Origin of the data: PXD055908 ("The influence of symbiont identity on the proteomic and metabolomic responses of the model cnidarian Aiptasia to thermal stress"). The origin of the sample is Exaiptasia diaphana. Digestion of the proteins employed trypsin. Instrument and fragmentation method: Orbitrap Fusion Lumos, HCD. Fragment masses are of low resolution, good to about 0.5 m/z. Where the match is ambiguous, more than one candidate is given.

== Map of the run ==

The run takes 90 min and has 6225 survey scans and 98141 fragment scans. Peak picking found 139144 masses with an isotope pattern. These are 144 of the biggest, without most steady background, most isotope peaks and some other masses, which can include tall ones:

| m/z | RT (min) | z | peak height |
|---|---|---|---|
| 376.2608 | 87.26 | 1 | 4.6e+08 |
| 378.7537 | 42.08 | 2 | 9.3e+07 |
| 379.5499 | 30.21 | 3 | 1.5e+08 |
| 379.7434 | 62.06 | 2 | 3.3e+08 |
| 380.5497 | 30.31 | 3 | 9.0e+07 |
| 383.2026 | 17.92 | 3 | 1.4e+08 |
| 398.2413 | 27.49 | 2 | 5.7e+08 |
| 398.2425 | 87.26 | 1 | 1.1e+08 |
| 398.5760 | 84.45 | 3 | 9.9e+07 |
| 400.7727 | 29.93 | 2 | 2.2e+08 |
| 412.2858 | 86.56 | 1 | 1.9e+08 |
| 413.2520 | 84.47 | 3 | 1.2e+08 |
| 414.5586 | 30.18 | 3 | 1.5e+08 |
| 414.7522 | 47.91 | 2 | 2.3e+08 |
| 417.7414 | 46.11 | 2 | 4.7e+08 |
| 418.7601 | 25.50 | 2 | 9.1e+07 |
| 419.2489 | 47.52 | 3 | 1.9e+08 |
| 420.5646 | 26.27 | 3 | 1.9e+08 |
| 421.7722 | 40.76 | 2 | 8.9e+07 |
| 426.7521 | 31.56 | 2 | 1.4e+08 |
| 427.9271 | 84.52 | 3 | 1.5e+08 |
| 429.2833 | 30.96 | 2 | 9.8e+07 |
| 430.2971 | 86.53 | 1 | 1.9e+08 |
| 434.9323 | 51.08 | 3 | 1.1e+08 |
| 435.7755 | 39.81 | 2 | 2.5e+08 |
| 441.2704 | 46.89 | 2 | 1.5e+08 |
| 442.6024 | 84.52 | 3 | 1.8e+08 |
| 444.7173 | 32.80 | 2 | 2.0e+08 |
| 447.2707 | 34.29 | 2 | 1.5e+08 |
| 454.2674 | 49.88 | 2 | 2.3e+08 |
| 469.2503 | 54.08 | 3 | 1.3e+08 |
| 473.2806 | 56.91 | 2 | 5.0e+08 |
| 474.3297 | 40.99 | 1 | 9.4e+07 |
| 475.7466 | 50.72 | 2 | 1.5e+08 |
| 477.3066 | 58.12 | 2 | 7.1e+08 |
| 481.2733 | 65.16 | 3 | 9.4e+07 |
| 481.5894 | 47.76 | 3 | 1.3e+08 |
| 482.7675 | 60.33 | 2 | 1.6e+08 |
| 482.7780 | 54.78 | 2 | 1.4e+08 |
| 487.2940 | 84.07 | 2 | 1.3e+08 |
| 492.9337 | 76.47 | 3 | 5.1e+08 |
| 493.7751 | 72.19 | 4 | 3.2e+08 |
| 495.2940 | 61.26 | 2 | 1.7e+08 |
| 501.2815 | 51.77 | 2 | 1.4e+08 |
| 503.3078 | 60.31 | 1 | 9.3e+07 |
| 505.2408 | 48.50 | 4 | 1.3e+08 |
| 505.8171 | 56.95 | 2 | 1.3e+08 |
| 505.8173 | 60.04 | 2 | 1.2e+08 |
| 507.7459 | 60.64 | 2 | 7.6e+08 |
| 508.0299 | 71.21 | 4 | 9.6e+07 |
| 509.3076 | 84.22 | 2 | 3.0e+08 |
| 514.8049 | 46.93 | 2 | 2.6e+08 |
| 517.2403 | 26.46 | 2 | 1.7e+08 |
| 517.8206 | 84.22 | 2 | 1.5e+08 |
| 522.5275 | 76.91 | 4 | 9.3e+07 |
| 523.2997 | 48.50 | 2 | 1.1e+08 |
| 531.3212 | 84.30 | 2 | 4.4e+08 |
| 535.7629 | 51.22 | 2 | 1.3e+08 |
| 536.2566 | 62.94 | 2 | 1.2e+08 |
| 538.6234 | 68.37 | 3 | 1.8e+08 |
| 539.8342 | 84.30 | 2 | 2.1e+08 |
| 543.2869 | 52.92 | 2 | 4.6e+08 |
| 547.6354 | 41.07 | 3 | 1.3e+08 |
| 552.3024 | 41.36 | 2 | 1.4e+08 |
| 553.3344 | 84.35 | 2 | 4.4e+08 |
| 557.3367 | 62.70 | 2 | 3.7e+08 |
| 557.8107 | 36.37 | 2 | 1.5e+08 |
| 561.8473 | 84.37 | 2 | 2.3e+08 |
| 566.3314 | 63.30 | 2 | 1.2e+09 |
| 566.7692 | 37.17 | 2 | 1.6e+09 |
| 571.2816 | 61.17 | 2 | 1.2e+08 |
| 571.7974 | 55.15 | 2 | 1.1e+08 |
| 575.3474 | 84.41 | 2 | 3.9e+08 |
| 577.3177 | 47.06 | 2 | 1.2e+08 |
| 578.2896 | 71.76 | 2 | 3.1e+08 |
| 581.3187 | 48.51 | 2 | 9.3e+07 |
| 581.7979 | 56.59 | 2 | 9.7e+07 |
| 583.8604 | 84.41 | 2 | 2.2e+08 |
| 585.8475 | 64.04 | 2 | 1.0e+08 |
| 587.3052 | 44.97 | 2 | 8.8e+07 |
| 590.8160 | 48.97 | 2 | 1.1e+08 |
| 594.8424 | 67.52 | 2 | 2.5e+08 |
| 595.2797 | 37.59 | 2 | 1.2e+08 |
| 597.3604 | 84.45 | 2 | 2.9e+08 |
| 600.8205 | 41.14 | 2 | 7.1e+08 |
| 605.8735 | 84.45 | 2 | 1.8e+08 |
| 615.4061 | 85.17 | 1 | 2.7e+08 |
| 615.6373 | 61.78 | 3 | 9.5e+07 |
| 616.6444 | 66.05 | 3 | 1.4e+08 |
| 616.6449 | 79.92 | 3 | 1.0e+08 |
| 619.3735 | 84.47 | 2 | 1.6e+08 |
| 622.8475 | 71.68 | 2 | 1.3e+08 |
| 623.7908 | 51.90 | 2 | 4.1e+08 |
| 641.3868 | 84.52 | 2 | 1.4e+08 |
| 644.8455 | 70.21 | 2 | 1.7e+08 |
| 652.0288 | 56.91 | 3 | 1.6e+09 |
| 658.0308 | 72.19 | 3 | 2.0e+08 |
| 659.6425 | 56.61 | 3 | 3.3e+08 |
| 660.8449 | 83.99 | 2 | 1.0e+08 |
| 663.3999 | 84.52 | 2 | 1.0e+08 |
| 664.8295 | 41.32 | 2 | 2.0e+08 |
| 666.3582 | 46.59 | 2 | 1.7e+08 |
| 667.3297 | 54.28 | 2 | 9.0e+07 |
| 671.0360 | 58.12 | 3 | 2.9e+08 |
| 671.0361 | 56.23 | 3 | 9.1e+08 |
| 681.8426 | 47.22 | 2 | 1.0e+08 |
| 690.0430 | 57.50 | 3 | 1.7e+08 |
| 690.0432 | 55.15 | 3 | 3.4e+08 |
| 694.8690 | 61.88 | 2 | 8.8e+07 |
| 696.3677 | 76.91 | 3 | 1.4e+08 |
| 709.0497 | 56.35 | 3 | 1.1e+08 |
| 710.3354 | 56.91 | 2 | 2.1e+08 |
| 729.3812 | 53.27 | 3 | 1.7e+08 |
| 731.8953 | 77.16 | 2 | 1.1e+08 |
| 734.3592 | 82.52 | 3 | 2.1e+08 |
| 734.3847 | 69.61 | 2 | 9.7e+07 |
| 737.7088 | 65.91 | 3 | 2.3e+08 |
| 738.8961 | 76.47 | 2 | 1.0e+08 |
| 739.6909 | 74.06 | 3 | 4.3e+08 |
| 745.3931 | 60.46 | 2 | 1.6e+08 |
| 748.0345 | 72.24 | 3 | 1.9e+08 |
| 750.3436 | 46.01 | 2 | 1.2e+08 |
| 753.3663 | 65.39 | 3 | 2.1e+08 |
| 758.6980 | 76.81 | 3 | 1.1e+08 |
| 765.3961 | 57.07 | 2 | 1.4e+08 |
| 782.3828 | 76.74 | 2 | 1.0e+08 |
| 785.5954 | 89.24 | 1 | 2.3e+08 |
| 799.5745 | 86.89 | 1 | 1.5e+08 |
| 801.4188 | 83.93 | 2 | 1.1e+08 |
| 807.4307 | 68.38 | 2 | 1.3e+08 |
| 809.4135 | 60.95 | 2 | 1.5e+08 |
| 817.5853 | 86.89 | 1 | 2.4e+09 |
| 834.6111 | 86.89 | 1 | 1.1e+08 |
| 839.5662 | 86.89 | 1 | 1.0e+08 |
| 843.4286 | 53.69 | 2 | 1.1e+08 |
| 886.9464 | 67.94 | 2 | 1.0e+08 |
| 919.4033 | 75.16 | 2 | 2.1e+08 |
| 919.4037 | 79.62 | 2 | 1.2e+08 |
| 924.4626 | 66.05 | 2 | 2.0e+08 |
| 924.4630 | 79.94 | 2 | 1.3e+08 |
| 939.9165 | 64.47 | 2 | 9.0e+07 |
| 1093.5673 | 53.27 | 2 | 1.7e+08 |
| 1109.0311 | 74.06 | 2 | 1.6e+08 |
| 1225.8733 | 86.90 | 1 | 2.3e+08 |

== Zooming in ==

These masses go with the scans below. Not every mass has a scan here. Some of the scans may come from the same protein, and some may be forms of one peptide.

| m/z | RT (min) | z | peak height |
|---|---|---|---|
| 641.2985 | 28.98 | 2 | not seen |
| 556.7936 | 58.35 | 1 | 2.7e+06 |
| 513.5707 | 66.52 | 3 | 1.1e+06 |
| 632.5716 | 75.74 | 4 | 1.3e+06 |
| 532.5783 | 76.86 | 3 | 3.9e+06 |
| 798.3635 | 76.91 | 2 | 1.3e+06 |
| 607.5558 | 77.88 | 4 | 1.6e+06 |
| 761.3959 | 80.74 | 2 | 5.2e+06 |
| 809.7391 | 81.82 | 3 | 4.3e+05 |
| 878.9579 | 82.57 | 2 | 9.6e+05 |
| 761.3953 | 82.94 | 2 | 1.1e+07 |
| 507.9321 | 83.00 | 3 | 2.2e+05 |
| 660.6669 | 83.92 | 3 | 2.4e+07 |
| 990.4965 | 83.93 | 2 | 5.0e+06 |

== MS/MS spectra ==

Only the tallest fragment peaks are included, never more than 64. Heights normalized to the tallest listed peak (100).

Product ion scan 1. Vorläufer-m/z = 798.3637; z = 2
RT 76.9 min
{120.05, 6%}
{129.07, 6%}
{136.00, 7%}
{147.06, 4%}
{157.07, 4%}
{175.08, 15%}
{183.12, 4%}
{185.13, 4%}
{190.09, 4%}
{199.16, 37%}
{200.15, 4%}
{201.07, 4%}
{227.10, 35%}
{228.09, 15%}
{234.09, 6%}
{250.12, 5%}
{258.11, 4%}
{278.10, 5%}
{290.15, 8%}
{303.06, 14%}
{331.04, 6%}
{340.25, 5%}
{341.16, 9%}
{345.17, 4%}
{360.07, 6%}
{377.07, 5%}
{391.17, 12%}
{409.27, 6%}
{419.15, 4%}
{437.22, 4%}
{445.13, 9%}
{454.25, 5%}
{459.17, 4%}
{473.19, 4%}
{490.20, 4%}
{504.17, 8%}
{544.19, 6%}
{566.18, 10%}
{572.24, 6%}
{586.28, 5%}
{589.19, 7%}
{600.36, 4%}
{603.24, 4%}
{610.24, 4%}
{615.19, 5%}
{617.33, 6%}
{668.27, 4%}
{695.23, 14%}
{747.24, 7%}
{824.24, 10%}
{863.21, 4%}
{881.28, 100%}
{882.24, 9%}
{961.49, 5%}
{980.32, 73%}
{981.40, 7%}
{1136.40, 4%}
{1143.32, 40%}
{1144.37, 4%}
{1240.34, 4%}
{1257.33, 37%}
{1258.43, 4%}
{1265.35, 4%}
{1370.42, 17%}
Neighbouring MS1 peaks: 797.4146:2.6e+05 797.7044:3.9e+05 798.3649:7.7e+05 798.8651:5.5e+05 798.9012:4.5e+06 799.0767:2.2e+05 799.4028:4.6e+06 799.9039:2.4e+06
Identified fragments:
147.06  y1
234.09  y2
610.24  y5
747.24  y6
1136.40  y9
589.19  b4
129.07  y1-H2O
190.09  a1
303.06  a2
120.05  imm. F
Call: [Carbamidomethyl]-C[Carbamidomethyl]LEEFLHNFDSK
Posterior probability: 35%

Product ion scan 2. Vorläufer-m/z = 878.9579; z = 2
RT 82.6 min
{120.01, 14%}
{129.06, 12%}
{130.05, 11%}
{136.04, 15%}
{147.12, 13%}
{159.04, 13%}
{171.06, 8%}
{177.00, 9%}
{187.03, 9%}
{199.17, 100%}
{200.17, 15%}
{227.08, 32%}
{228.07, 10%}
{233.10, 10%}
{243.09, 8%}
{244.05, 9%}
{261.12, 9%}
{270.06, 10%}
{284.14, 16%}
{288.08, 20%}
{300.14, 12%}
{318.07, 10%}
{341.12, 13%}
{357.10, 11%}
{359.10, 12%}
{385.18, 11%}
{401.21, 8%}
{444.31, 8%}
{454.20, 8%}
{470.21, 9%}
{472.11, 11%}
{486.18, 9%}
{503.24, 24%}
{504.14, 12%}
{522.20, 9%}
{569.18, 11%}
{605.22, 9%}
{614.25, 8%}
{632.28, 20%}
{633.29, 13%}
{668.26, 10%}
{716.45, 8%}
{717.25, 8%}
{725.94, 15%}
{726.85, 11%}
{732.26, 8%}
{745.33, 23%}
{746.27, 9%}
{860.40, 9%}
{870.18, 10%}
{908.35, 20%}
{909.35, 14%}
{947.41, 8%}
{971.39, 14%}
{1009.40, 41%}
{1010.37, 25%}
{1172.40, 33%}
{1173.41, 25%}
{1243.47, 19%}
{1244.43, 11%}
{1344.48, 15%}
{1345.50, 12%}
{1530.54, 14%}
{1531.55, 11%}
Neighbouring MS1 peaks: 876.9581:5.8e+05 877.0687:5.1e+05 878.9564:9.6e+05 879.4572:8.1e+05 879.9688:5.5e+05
Identified fragments:
147.12  y1
503.24  y4
632.28  y5
745.33  y6
908.35  y7
1009.40  y8
1172.40  y9
1243.47  y10
1344.48  y11
1530.54  y13
227.08  b2
284.14  b3
129.06  y1-H2O
614.25  y5-H2O
199.17  a2
385.18  a4
486.18  a5 or y4-NH3
870.18  prec-H2O²⁺
136.04  imm. Y
746.27  y6 M+1
909.35  y7 M+1
1010.37  y8 M+1
1173.41  y9 M+1
1244.43  y10 M+1
1345.50  y11 M+1
1531.55  y13 M+1
Call: IIGETAYTYLENLEK
Posterior probability: 99%

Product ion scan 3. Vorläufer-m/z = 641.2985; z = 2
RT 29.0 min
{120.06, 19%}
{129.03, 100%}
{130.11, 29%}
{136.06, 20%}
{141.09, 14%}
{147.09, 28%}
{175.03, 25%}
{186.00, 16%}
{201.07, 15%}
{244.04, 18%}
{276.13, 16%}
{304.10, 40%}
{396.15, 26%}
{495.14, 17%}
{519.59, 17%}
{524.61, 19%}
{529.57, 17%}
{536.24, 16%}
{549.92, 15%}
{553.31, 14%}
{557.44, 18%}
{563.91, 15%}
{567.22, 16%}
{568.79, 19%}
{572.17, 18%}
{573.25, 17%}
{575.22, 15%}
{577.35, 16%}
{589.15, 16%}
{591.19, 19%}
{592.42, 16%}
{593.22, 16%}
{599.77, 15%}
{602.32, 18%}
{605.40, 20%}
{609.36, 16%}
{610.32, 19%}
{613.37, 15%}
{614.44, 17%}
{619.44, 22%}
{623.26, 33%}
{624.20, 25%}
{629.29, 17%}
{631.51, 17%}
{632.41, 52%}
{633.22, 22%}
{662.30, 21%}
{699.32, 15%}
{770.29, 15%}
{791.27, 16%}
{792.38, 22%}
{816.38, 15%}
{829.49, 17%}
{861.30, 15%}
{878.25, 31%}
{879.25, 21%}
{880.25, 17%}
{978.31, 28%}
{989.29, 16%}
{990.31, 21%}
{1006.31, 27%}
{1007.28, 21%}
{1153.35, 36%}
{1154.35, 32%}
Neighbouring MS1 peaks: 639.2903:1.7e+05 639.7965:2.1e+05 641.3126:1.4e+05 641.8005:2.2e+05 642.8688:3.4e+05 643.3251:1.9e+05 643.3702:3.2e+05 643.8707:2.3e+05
Identified fragments:
175.03  y1
304.10  y2
791.27  y6
396.15  y6²⁺
878.25  y7
1006.31  y8
1153.35  y9
577.35  y9²⁺
276.13  b2
978.31  b8
989.29  y8-NH3
632.41  prec-H2O²⁺
120.06  imm. F
879.25  y7 M+1
1007.28  y8 M+1
1154.35  y9 M+1
Call: KFQSGEWDER
Posterior probability: 95%

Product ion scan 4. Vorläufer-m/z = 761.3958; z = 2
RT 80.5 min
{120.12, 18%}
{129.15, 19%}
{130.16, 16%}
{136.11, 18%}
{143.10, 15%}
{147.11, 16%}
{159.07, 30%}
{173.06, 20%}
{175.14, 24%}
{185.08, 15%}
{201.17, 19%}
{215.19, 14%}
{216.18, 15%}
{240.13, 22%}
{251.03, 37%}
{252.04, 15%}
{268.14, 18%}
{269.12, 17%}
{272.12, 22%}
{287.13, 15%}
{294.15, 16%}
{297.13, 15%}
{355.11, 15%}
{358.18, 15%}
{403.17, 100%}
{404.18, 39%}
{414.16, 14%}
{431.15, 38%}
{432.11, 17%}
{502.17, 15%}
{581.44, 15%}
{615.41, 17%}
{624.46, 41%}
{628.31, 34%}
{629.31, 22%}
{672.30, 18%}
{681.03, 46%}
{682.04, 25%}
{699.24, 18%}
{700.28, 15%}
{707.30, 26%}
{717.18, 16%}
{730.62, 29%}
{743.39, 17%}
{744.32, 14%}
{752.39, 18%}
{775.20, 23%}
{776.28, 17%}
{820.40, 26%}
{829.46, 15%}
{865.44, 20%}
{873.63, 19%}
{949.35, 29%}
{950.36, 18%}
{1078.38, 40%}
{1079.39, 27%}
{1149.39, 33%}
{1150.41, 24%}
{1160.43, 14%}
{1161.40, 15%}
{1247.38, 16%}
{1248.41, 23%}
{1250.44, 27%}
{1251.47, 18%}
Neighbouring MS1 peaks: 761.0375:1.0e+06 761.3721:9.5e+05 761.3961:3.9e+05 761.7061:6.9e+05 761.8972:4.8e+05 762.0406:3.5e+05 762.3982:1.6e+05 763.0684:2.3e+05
Identified fragments:
147.11  y1
294.15  y2
707.30  y5
820.40  y6
949.35  y7
1078.38  y8
1149.39  y9
1250.44  y10
159.07  b2
272.12  b3
355.11  b4-H2O
752.39  prec-H2O²⁺
120.12  imm. F
950.36  y7 M+1
1079.39  y8 M+1
1150.41  y9 M+1
1251.47  y10 M+1
Call: TGLTAEEID[Carbamidomethyl]QLFK
Posterior probability: 70%

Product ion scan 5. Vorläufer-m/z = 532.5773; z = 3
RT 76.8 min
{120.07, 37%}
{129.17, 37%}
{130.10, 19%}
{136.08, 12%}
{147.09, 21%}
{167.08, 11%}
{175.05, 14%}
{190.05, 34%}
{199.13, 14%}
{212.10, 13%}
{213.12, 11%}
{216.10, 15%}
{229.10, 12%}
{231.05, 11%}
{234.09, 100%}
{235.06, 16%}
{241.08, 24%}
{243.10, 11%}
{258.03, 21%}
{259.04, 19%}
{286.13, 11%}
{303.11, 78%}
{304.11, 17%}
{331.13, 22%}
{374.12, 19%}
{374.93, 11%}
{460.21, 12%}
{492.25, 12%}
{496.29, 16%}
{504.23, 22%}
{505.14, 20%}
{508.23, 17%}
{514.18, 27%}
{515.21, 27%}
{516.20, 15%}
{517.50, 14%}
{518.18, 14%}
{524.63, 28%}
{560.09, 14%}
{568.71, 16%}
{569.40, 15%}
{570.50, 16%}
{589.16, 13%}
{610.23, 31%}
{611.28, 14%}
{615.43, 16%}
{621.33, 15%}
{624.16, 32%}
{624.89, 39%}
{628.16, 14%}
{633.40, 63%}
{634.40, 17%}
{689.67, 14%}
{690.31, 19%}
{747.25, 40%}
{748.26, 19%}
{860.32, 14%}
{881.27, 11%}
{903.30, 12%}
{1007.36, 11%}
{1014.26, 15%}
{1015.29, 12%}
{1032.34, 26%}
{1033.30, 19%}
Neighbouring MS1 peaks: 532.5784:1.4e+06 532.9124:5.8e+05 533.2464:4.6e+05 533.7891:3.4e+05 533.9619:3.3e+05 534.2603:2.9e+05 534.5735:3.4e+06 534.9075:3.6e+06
Identified fragments:
147.09  y1
234.09  y2
175.05  y3²⁺
496.29  y4
610.23  y5
747.25  y6
374.12  y6²⁺
860.32  y7
1007.36  y8
504.23  y8²⁺
568.71  y9²⁺
633.40  y10²⁺
690.31  y11²⁺
331.13  b2
589.16  b4
624.16  b9²⁺
216.10  y2-H2O
615.43  b9-H2O²⁺
190.05  a1
303.11  a2
460.21  b3 or y11³⁺
120.07  imm. F
611.28  y5 M+1
748.26  y6 M+1
Call: [Carbamidomethyl]-C[Carbamidomethyl]LEEFLHNFDSK
Posterior probability: 90%

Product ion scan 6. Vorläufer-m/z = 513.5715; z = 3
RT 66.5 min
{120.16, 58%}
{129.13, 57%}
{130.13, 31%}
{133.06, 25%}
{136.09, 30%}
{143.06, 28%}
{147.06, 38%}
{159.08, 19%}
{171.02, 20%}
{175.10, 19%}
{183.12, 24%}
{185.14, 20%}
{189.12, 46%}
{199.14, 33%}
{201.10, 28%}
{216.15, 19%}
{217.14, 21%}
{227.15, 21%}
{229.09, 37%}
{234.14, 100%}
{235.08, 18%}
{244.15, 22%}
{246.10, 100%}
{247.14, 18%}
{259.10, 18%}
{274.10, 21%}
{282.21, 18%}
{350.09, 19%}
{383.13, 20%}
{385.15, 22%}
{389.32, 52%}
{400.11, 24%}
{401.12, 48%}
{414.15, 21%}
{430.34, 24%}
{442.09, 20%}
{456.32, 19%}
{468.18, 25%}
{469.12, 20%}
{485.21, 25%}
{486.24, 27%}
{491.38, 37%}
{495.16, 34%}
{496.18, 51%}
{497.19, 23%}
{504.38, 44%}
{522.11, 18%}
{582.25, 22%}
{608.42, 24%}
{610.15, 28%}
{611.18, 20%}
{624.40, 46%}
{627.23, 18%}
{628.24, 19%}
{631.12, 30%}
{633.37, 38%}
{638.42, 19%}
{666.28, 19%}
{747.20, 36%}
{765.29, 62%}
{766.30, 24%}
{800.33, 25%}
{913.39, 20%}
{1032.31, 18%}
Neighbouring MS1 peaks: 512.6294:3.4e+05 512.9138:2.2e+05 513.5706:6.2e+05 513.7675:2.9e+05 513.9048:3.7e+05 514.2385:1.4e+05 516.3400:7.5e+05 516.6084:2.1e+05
Relative to scan 5, the neutral mass is about 57.02 Da lighter. The peaks in common include that scan's y1, y2, y3²⁺, y4, y5, y6, y8²⁺ and y10²⁺. Shifted by that mass: that scan's b2 to 274.10.
Identified fragments:
147.06  y1
234.14  y2
175.10  y3²⁺
496.18  y4
610.15  y5
747.20  y6
504.38  y8²⁺
633.37  y10²⁺
274.10  b2
522.11  b8²⁺
129.13  y1-H2O
385.15  b3-H2O
456.32  b7-H2O²⁺
133.06  a1
246.10  a2
120.16  imm. F
Call: C[Carbamidomethyl]LEEFLHNFDSK
Posterior probability: 99%

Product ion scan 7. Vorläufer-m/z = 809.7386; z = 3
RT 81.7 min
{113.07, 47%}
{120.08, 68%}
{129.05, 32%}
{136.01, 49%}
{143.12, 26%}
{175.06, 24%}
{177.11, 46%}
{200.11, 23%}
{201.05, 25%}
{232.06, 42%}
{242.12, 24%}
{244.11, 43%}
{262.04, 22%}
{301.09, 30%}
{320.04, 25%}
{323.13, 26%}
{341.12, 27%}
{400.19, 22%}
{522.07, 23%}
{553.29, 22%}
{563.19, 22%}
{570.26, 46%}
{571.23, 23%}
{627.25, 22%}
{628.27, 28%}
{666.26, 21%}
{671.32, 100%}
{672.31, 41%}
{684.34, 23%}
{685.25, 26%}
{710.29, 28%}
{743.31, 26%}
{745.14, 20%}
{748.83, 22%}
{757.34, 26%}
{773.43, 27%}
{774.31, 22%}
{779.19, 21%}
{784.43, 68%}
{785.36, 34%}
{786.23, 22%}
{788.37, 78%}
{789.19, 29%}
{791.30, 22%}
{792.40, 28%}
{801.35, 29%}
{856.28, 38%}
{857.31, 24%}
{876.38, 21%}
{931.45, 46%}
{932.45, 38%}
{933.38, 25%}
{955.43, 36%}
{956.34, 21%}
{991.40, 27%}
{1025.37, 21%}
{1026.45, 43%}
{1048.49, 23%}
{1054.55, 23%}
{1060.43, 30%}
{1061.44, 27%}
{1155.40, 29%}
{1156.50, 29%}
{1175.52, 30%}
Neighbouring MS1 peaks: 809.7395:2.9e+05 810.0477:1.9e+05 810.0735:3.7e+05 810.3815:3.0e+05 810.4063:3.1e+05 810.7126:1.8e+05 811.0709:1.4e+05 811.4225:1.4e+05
Identified fragments:
244.11  y2
400.19  y3
570.26  y5
671.32  y6
784.43  y7
931.45  y8
1060.43  y9
1175.52  y10
876.38  y16²⁺
1054.55  y19²⁺
320.04  b2
563.19  b4
791.30  b7
991.40  b9
627.25  b11²⁺
684.34  b12²⁺
748.83  b13²⁺
129.05  y1-H2O
553.29  b10²⁺ or y5-NH3
120.08  imm. F
571.23  y5 M+1
672.31  y6 M+1
785.36  y7 M+1
Call: FD[Carbamidomethyl]KDNGGSLNFDEFLTGLRPK
Posterior probability: 35%
Lower-ranked matches: [Carbamidomethyl]-FDKDNGGSLNFDEFLTGLRPK (prob. 30%)

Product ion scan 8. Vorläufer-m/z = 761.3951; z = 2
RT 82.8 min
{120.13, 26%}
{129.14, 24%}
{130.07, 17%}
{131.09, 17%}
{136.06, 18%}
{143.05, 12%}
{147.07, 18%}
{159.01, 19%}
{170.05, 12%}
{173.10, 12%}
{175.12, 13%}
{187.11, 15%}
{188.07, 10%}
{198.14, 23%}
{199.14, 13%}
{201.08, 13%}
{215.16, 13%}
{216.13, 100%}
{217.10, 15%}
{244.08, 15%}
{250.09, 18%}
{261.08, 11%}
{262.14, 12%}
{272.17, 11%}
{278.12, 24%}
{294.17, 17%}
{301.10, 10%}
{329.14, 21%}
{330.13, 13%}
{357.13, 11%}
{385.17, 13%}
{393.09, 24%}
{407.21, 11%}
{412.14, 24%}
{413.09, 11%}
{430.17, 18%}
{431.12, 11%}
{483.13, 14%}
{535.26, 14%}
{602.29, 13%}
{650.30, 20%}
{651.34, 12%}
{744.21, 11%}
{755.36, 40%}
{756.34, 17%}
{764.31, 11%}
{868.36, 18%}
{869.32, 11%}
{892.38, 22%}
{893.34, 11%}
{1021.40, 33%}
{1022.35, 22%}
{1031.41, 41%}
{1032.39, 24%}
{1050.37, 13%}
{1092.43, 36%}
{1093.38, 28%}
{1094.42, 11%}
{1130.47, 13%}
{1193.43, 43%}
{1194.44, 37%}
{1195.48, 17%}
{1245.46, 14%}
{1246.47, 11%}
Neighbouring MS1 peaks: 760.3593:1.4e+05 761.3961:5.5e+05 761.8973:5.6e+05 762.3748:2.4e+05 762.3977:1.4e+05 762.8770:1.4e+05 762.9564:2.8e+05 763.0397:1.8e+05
Identified fragments:
147.07  y1
294.17  y2
407.21  y3
535.26  y4
650.30  y5
892.38  y7
1021.40  y8
1092.43  y9
1193.43  y10
159.01  b1
216.13  b2
329.14  b3
430.17  b4
129.14  y1-H2O
412.14  b4-H2O
483.13  b5-H2O
301.10  a3
602.29  a6
120.13  imm. F
893.34  y7 M+1
1022.35  y8 M+1
1093.38  y9 M+1
1194.44  y10 M+1
Call: [Carbamidomethyl]-TGLTAEEIDQLFK
Posterior probability: 85%

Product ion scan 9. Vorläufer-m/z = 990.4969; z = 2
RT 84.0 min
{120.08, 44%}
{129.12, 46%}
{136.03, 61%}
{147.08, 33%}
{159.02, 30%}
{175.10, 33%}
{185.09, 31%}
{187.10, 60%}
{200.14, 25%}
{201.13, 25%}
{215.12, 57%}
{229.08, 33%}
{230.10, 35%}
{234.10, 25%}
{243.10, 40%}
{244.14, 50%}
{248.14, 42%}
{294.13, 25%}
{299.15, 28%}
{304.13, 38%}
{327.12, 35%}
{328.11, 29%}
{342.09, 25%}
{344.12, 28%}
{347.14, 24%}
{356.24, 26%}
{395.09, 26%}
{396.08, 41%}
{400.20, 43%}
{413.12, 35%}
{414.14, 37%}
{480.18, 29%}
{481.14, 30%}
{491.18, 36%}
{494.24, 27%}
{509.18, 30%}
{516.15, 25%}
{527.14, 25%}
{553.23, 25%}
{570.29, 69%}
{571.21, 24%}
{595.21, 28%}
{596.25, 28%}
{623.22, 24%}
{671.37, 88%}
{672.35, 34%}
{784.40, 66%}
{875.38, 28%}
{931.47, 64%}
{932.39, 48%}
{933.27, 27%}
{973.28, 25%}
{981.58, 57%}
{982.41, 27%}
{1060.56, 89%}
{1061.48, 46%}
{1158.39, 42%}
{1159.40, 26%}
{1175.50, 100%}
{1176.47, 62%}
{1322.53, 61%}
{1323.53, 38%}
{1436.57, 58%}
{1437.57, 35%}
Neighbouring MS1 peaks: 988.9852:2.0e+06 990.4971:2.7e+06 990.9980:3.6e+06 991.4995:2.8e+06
Identified fragments:
147.08  y1
244.14  y2
400.20  y3
570.29  y5
671.37  y6
784.40  y7
931.47  y8
1060.56  y9
1175.50  y10
1322.53  y11
1436.57  y12
230.10  b2
344.12  b4
553.23  y5-NH3
413.12  b5-H2O
414.14  b5-NH3
527.14  b6-NH3
516.15  a6
981.58  prec-H2O²⁺
120.08  imm. F
571.21  y5 M+1
672.35  y6 M+1
932.39  y8 M+1
1061.48  y9 M+1
1176.47  y10 M+1
1323.53  y11 M+1
1437.57  y12 M+1
Call: DNGGSLNFDEFLTGLRPK
Posterior probability: 99%

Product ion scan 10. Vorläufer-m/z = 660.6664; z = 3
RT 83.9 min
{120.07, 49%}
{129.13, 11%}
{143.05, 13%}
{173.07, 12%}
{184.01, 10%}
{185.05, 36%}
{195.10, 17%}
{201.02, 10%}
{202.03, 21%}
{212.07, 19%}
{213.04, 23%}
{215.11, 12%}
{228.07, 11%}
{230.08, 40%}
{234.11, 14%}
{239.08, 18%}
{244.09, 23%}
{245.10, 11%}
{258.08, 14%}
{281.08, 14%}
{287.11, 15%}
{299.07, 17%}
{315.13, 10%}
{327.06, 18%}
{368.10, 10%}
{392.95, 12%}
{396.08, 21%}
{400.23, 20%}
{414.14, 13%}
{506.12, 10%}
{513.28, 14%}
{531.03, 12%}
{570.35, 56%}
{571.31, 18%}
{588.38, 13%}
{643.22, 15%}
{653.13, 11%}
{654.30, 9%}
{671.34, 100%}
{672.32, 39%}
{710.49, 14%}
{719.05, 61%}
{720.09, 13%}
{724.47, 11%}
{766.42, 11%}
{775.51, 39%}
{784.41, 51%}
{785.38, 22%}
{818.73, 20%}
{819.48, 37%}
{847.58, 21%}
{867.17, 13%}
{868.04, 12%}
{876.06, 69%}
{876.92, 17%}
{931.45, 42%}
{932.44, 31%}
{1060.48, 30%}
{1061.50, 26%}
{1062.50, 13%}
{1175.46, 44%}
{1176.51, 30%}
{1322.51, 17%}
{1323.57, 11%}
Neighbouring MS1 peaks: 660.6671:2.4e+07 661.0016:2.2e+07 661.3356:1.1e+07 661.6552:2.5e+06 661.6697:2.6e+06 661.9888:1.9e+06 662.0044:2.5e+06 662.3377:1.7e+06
The same neutral mass as scan 9, in a different charge state and at about the same time. The peaks in common include scan 9's y3, y5, y6, y7, y8, y9, y10 and y11.
Identified fragments:
244.09  y2
400.23  y3
513.28  y4
570.35  y5
671.34  y6
784.41  y7
931.45  y8
1060.48  y9
531.03  y9²⁺
1175.46  y10
588.38  y10²⁺
1322.51  y11
719.05  y12²⁺
775.51  y13²⁺
818.73  y14²⁺
847.58  y15²⁺
876.06  y16²⁺
230.08  b2
287.11  b3
212.07  b2-H2O
213.04  b2-NH3
327.06  b4-NH3
414.14  b5-NH3
202.03  a2
766.42  y7-H2O or y13-H2O²⁺
120.07  imm. F
571.31  y5 M+1
672.32  y6 M+1
785.38  y7 M+1
932.44  y8 M+1
1061.50  y9 M+1
1176.51  y10 M+1
1323.57  y11 M+1
Call: DNGGSLNFDEFLTGLRPK
Posterior probability: 99%

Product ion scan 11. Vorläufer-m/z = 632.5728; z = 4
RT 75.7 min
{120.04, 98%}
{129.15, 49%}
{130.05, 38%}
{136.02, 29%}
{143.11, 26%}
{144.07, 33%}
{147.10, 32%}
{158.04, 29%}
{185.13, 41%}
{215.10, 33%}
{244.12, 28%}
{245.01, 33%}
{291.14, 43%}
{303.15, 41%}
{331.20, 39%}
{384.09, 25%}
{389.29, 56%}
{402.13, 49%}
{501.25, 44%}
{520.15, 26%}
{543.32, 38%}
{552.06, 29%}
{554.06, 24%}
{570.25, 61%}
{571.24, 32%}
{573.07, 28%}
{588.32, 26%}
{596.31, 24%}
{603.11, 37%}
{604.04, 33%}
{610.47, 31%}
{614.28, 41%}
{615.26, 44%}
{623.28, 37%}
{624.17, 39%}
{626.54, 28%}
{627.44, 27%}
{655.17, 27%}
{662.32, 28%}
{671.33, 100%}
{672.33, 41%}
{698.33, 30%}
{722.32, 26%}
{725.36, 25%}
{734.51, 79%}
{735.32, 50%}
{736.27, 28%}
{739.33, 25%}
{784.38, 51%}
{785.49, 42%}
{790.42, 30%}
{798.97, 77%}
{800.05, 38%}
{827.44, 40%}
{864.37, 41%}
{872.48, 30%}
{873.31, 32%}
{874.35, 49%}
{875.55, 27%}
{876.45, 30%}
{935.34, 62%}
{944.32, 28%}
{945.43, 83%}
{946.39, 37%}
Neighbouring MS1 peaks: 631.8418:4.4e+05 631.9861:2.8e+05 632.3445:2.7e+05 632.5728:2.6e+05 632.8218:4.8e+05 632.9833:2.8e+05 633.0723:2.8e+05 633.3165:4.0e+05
Relative to scan 9, the neutral mass is about 547.28 Da heavier. The peaks in common include scan 9's y1, y2, y5, y6 and y7.
Identified fragments:
147.10  y1
244.12  y2
570.25  y5
671.33  y6
784.38  y7
588.32  y10²⁺
876.45  y16²⁺
662.32  b5
389.29  b6²⁺
603.11  b11²⁺
734.51  b13²⁺
798.97  b14²⁺
872.48  b15²⁺
725.36  b13-H2O²⁺
129.15  a1 or y1-H2O
120.04  imm. F
672.33  y6 M+1
Call: RFDKDN[Deamidated]GGSLNFDEFLTGLRPK
Posterior probability: 70%
Lower-ranked matches: RFDKDNGGSLN[Deamidated]FDEFLTGLRPK (prob. 20%)

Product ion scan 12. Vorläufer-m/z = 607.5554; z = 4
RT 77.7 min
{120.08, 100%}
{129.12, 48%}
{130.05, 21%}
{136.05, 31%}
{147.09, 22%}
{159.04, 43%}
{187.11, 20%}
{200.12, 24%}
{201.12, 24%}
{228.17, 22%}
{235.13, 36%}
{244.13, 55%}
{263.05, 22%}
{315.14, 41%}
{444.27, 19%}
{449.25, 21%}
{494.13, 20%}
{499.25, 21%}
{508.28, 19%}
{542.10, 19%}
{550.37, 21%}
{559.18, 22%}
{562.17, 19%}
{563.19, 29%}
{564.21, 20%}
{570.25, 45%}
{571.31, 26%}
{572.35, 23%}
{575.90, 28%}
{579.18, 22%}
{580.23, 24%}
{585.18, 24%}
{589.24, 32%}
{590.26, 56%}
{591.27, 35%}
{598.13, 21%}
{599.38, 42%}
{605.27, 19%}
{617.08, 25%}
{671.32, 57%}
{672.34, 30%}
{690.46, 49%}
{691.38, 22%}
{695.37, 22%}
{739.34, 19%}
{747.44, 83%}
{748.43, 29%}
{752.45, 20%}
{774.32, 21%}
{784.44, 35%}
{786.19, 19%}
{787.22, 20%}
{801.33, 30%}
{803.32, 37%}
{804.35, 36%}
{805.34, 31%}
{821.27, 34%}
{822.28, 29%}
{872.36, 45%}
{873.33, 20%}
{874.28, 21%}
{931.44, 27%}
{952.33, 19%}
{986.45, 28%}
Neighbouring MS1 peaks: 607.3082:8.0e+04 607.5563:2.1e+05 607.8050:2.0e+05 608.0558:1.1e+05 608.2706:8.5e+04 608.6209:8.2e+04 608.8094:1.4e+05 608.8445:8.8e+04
Compared with scan 9, this peptide measures about 447.21 Da heavier. Shared peaks include scan 9's y1, y2, y5, y6, y7 and y8.
Identified fragments:
147.09  y1
244.13  y2
570.25  y5
671.32  y6
784.44  y7
931.44  y8
617.08  y10²⁺
690.46  y11²⁺
747.44  y12²⁺
263.05  b2
821.27  b8
598.13  b11²⁺
129.12  y1-H2O
803.32  b8-H2O
589.24  b11-H2O²⁺
235.13  a2
120.08  imm. F
672.34  y6 M+1
Call: FDKDNGGSLNFDE[Carbamidomethyl]FLTGLRPK
Posterior probability: 65%
Lower-ranked matches: FDKDNGGSLNFD[Carbamidomethyl]EFLTGLRPK (prob. 10%)

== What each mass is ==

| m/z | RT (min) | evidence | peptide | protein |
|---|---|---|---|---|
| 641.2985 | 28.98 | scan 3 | KFQSGEWDER | EF-hand domain-containing protein (A0A913X2K3) |
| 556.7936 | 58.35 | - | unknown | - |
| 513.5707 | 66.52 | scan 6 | C[Carbamidomethyl]LEEFLHNFDSK | EF-hand domain-containing protein (A0A913X2K3) |
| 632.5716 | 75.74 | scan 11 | RFDKDN[Deamidated]GGSLNFDEFLTGLRPK (site uncertain) | EF-hand domain-containing protein (A0A913X2K3) |
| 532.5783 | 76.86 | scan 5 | [Carbamidomethyl]-C[Carbamidomethyl]LEEFLHNFDSK | EF-hand domain-containing protein (A0A913X2K3) |
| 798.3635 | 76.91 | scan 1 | [Carbamidomethyl]-C[Carbamidomethyl]LEEFLHNFDSK (only a guess) | EF-hand domain-containing protein (A0A913X2K3), if the peptide is right |
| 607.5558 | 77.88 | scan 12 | FDKDNGGSLNFDE[Carbamidomethyl]FLTGLRPK (uncertain) | EF-hand domain-containing protein (A0A913X2K3), if the peptide is right |
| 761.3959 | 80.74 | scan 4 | TGLTAEEID[Carbamidomethyl]QLFK (uncertain) | EF-hand domain-containing protein (A0A913X2K3), if the peptide is right |
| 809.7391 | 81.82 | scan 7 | FD[Carbamidomethyl]KDNGGSLNFDEFLTGLRPK (only a guess) | EF-hand domain-containing protein (A0A913X2K3), if the peptide is right |
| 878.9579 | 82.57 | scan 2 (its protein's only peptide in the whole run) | IIGETAYTYLENLEK | N-alpha-acetyltransferase 15, NatA auxiliary subunit-like (A0A913XM03) (rests on one peptide) |
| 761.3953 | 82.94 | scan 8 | [Carbamidomethyl]-TGLTAEEIDQLFK | EF-hand domain-containing protein (A0A913X2K3) |
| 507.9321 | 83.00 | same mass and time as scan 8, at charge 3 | [Carbamidomethyl]-TGLTAEEIDQLFK | EF-hand domain-containing protein (A0A913X2K3) |
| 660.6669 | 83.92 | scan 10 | DNGGSLNFDEFLTGLRPK | EF-hand domain-containing protein (A0A913X2K3) |
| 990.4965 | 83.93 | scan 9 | DNGGSLNFDEFLTGLRPK | EF-hand domain-containing protein (A0A913X2K3) |

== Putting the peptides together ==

- Scans 3, 5, 6, 8, 9, 10 and 11: 5 peptides of EF-hand domain-containing protein (A0A913X2K3). These scans cover residues 71-105, 145-154 and 156-167 of its 206 residues. Scans 1, 4, 7 and 12 may belong here too.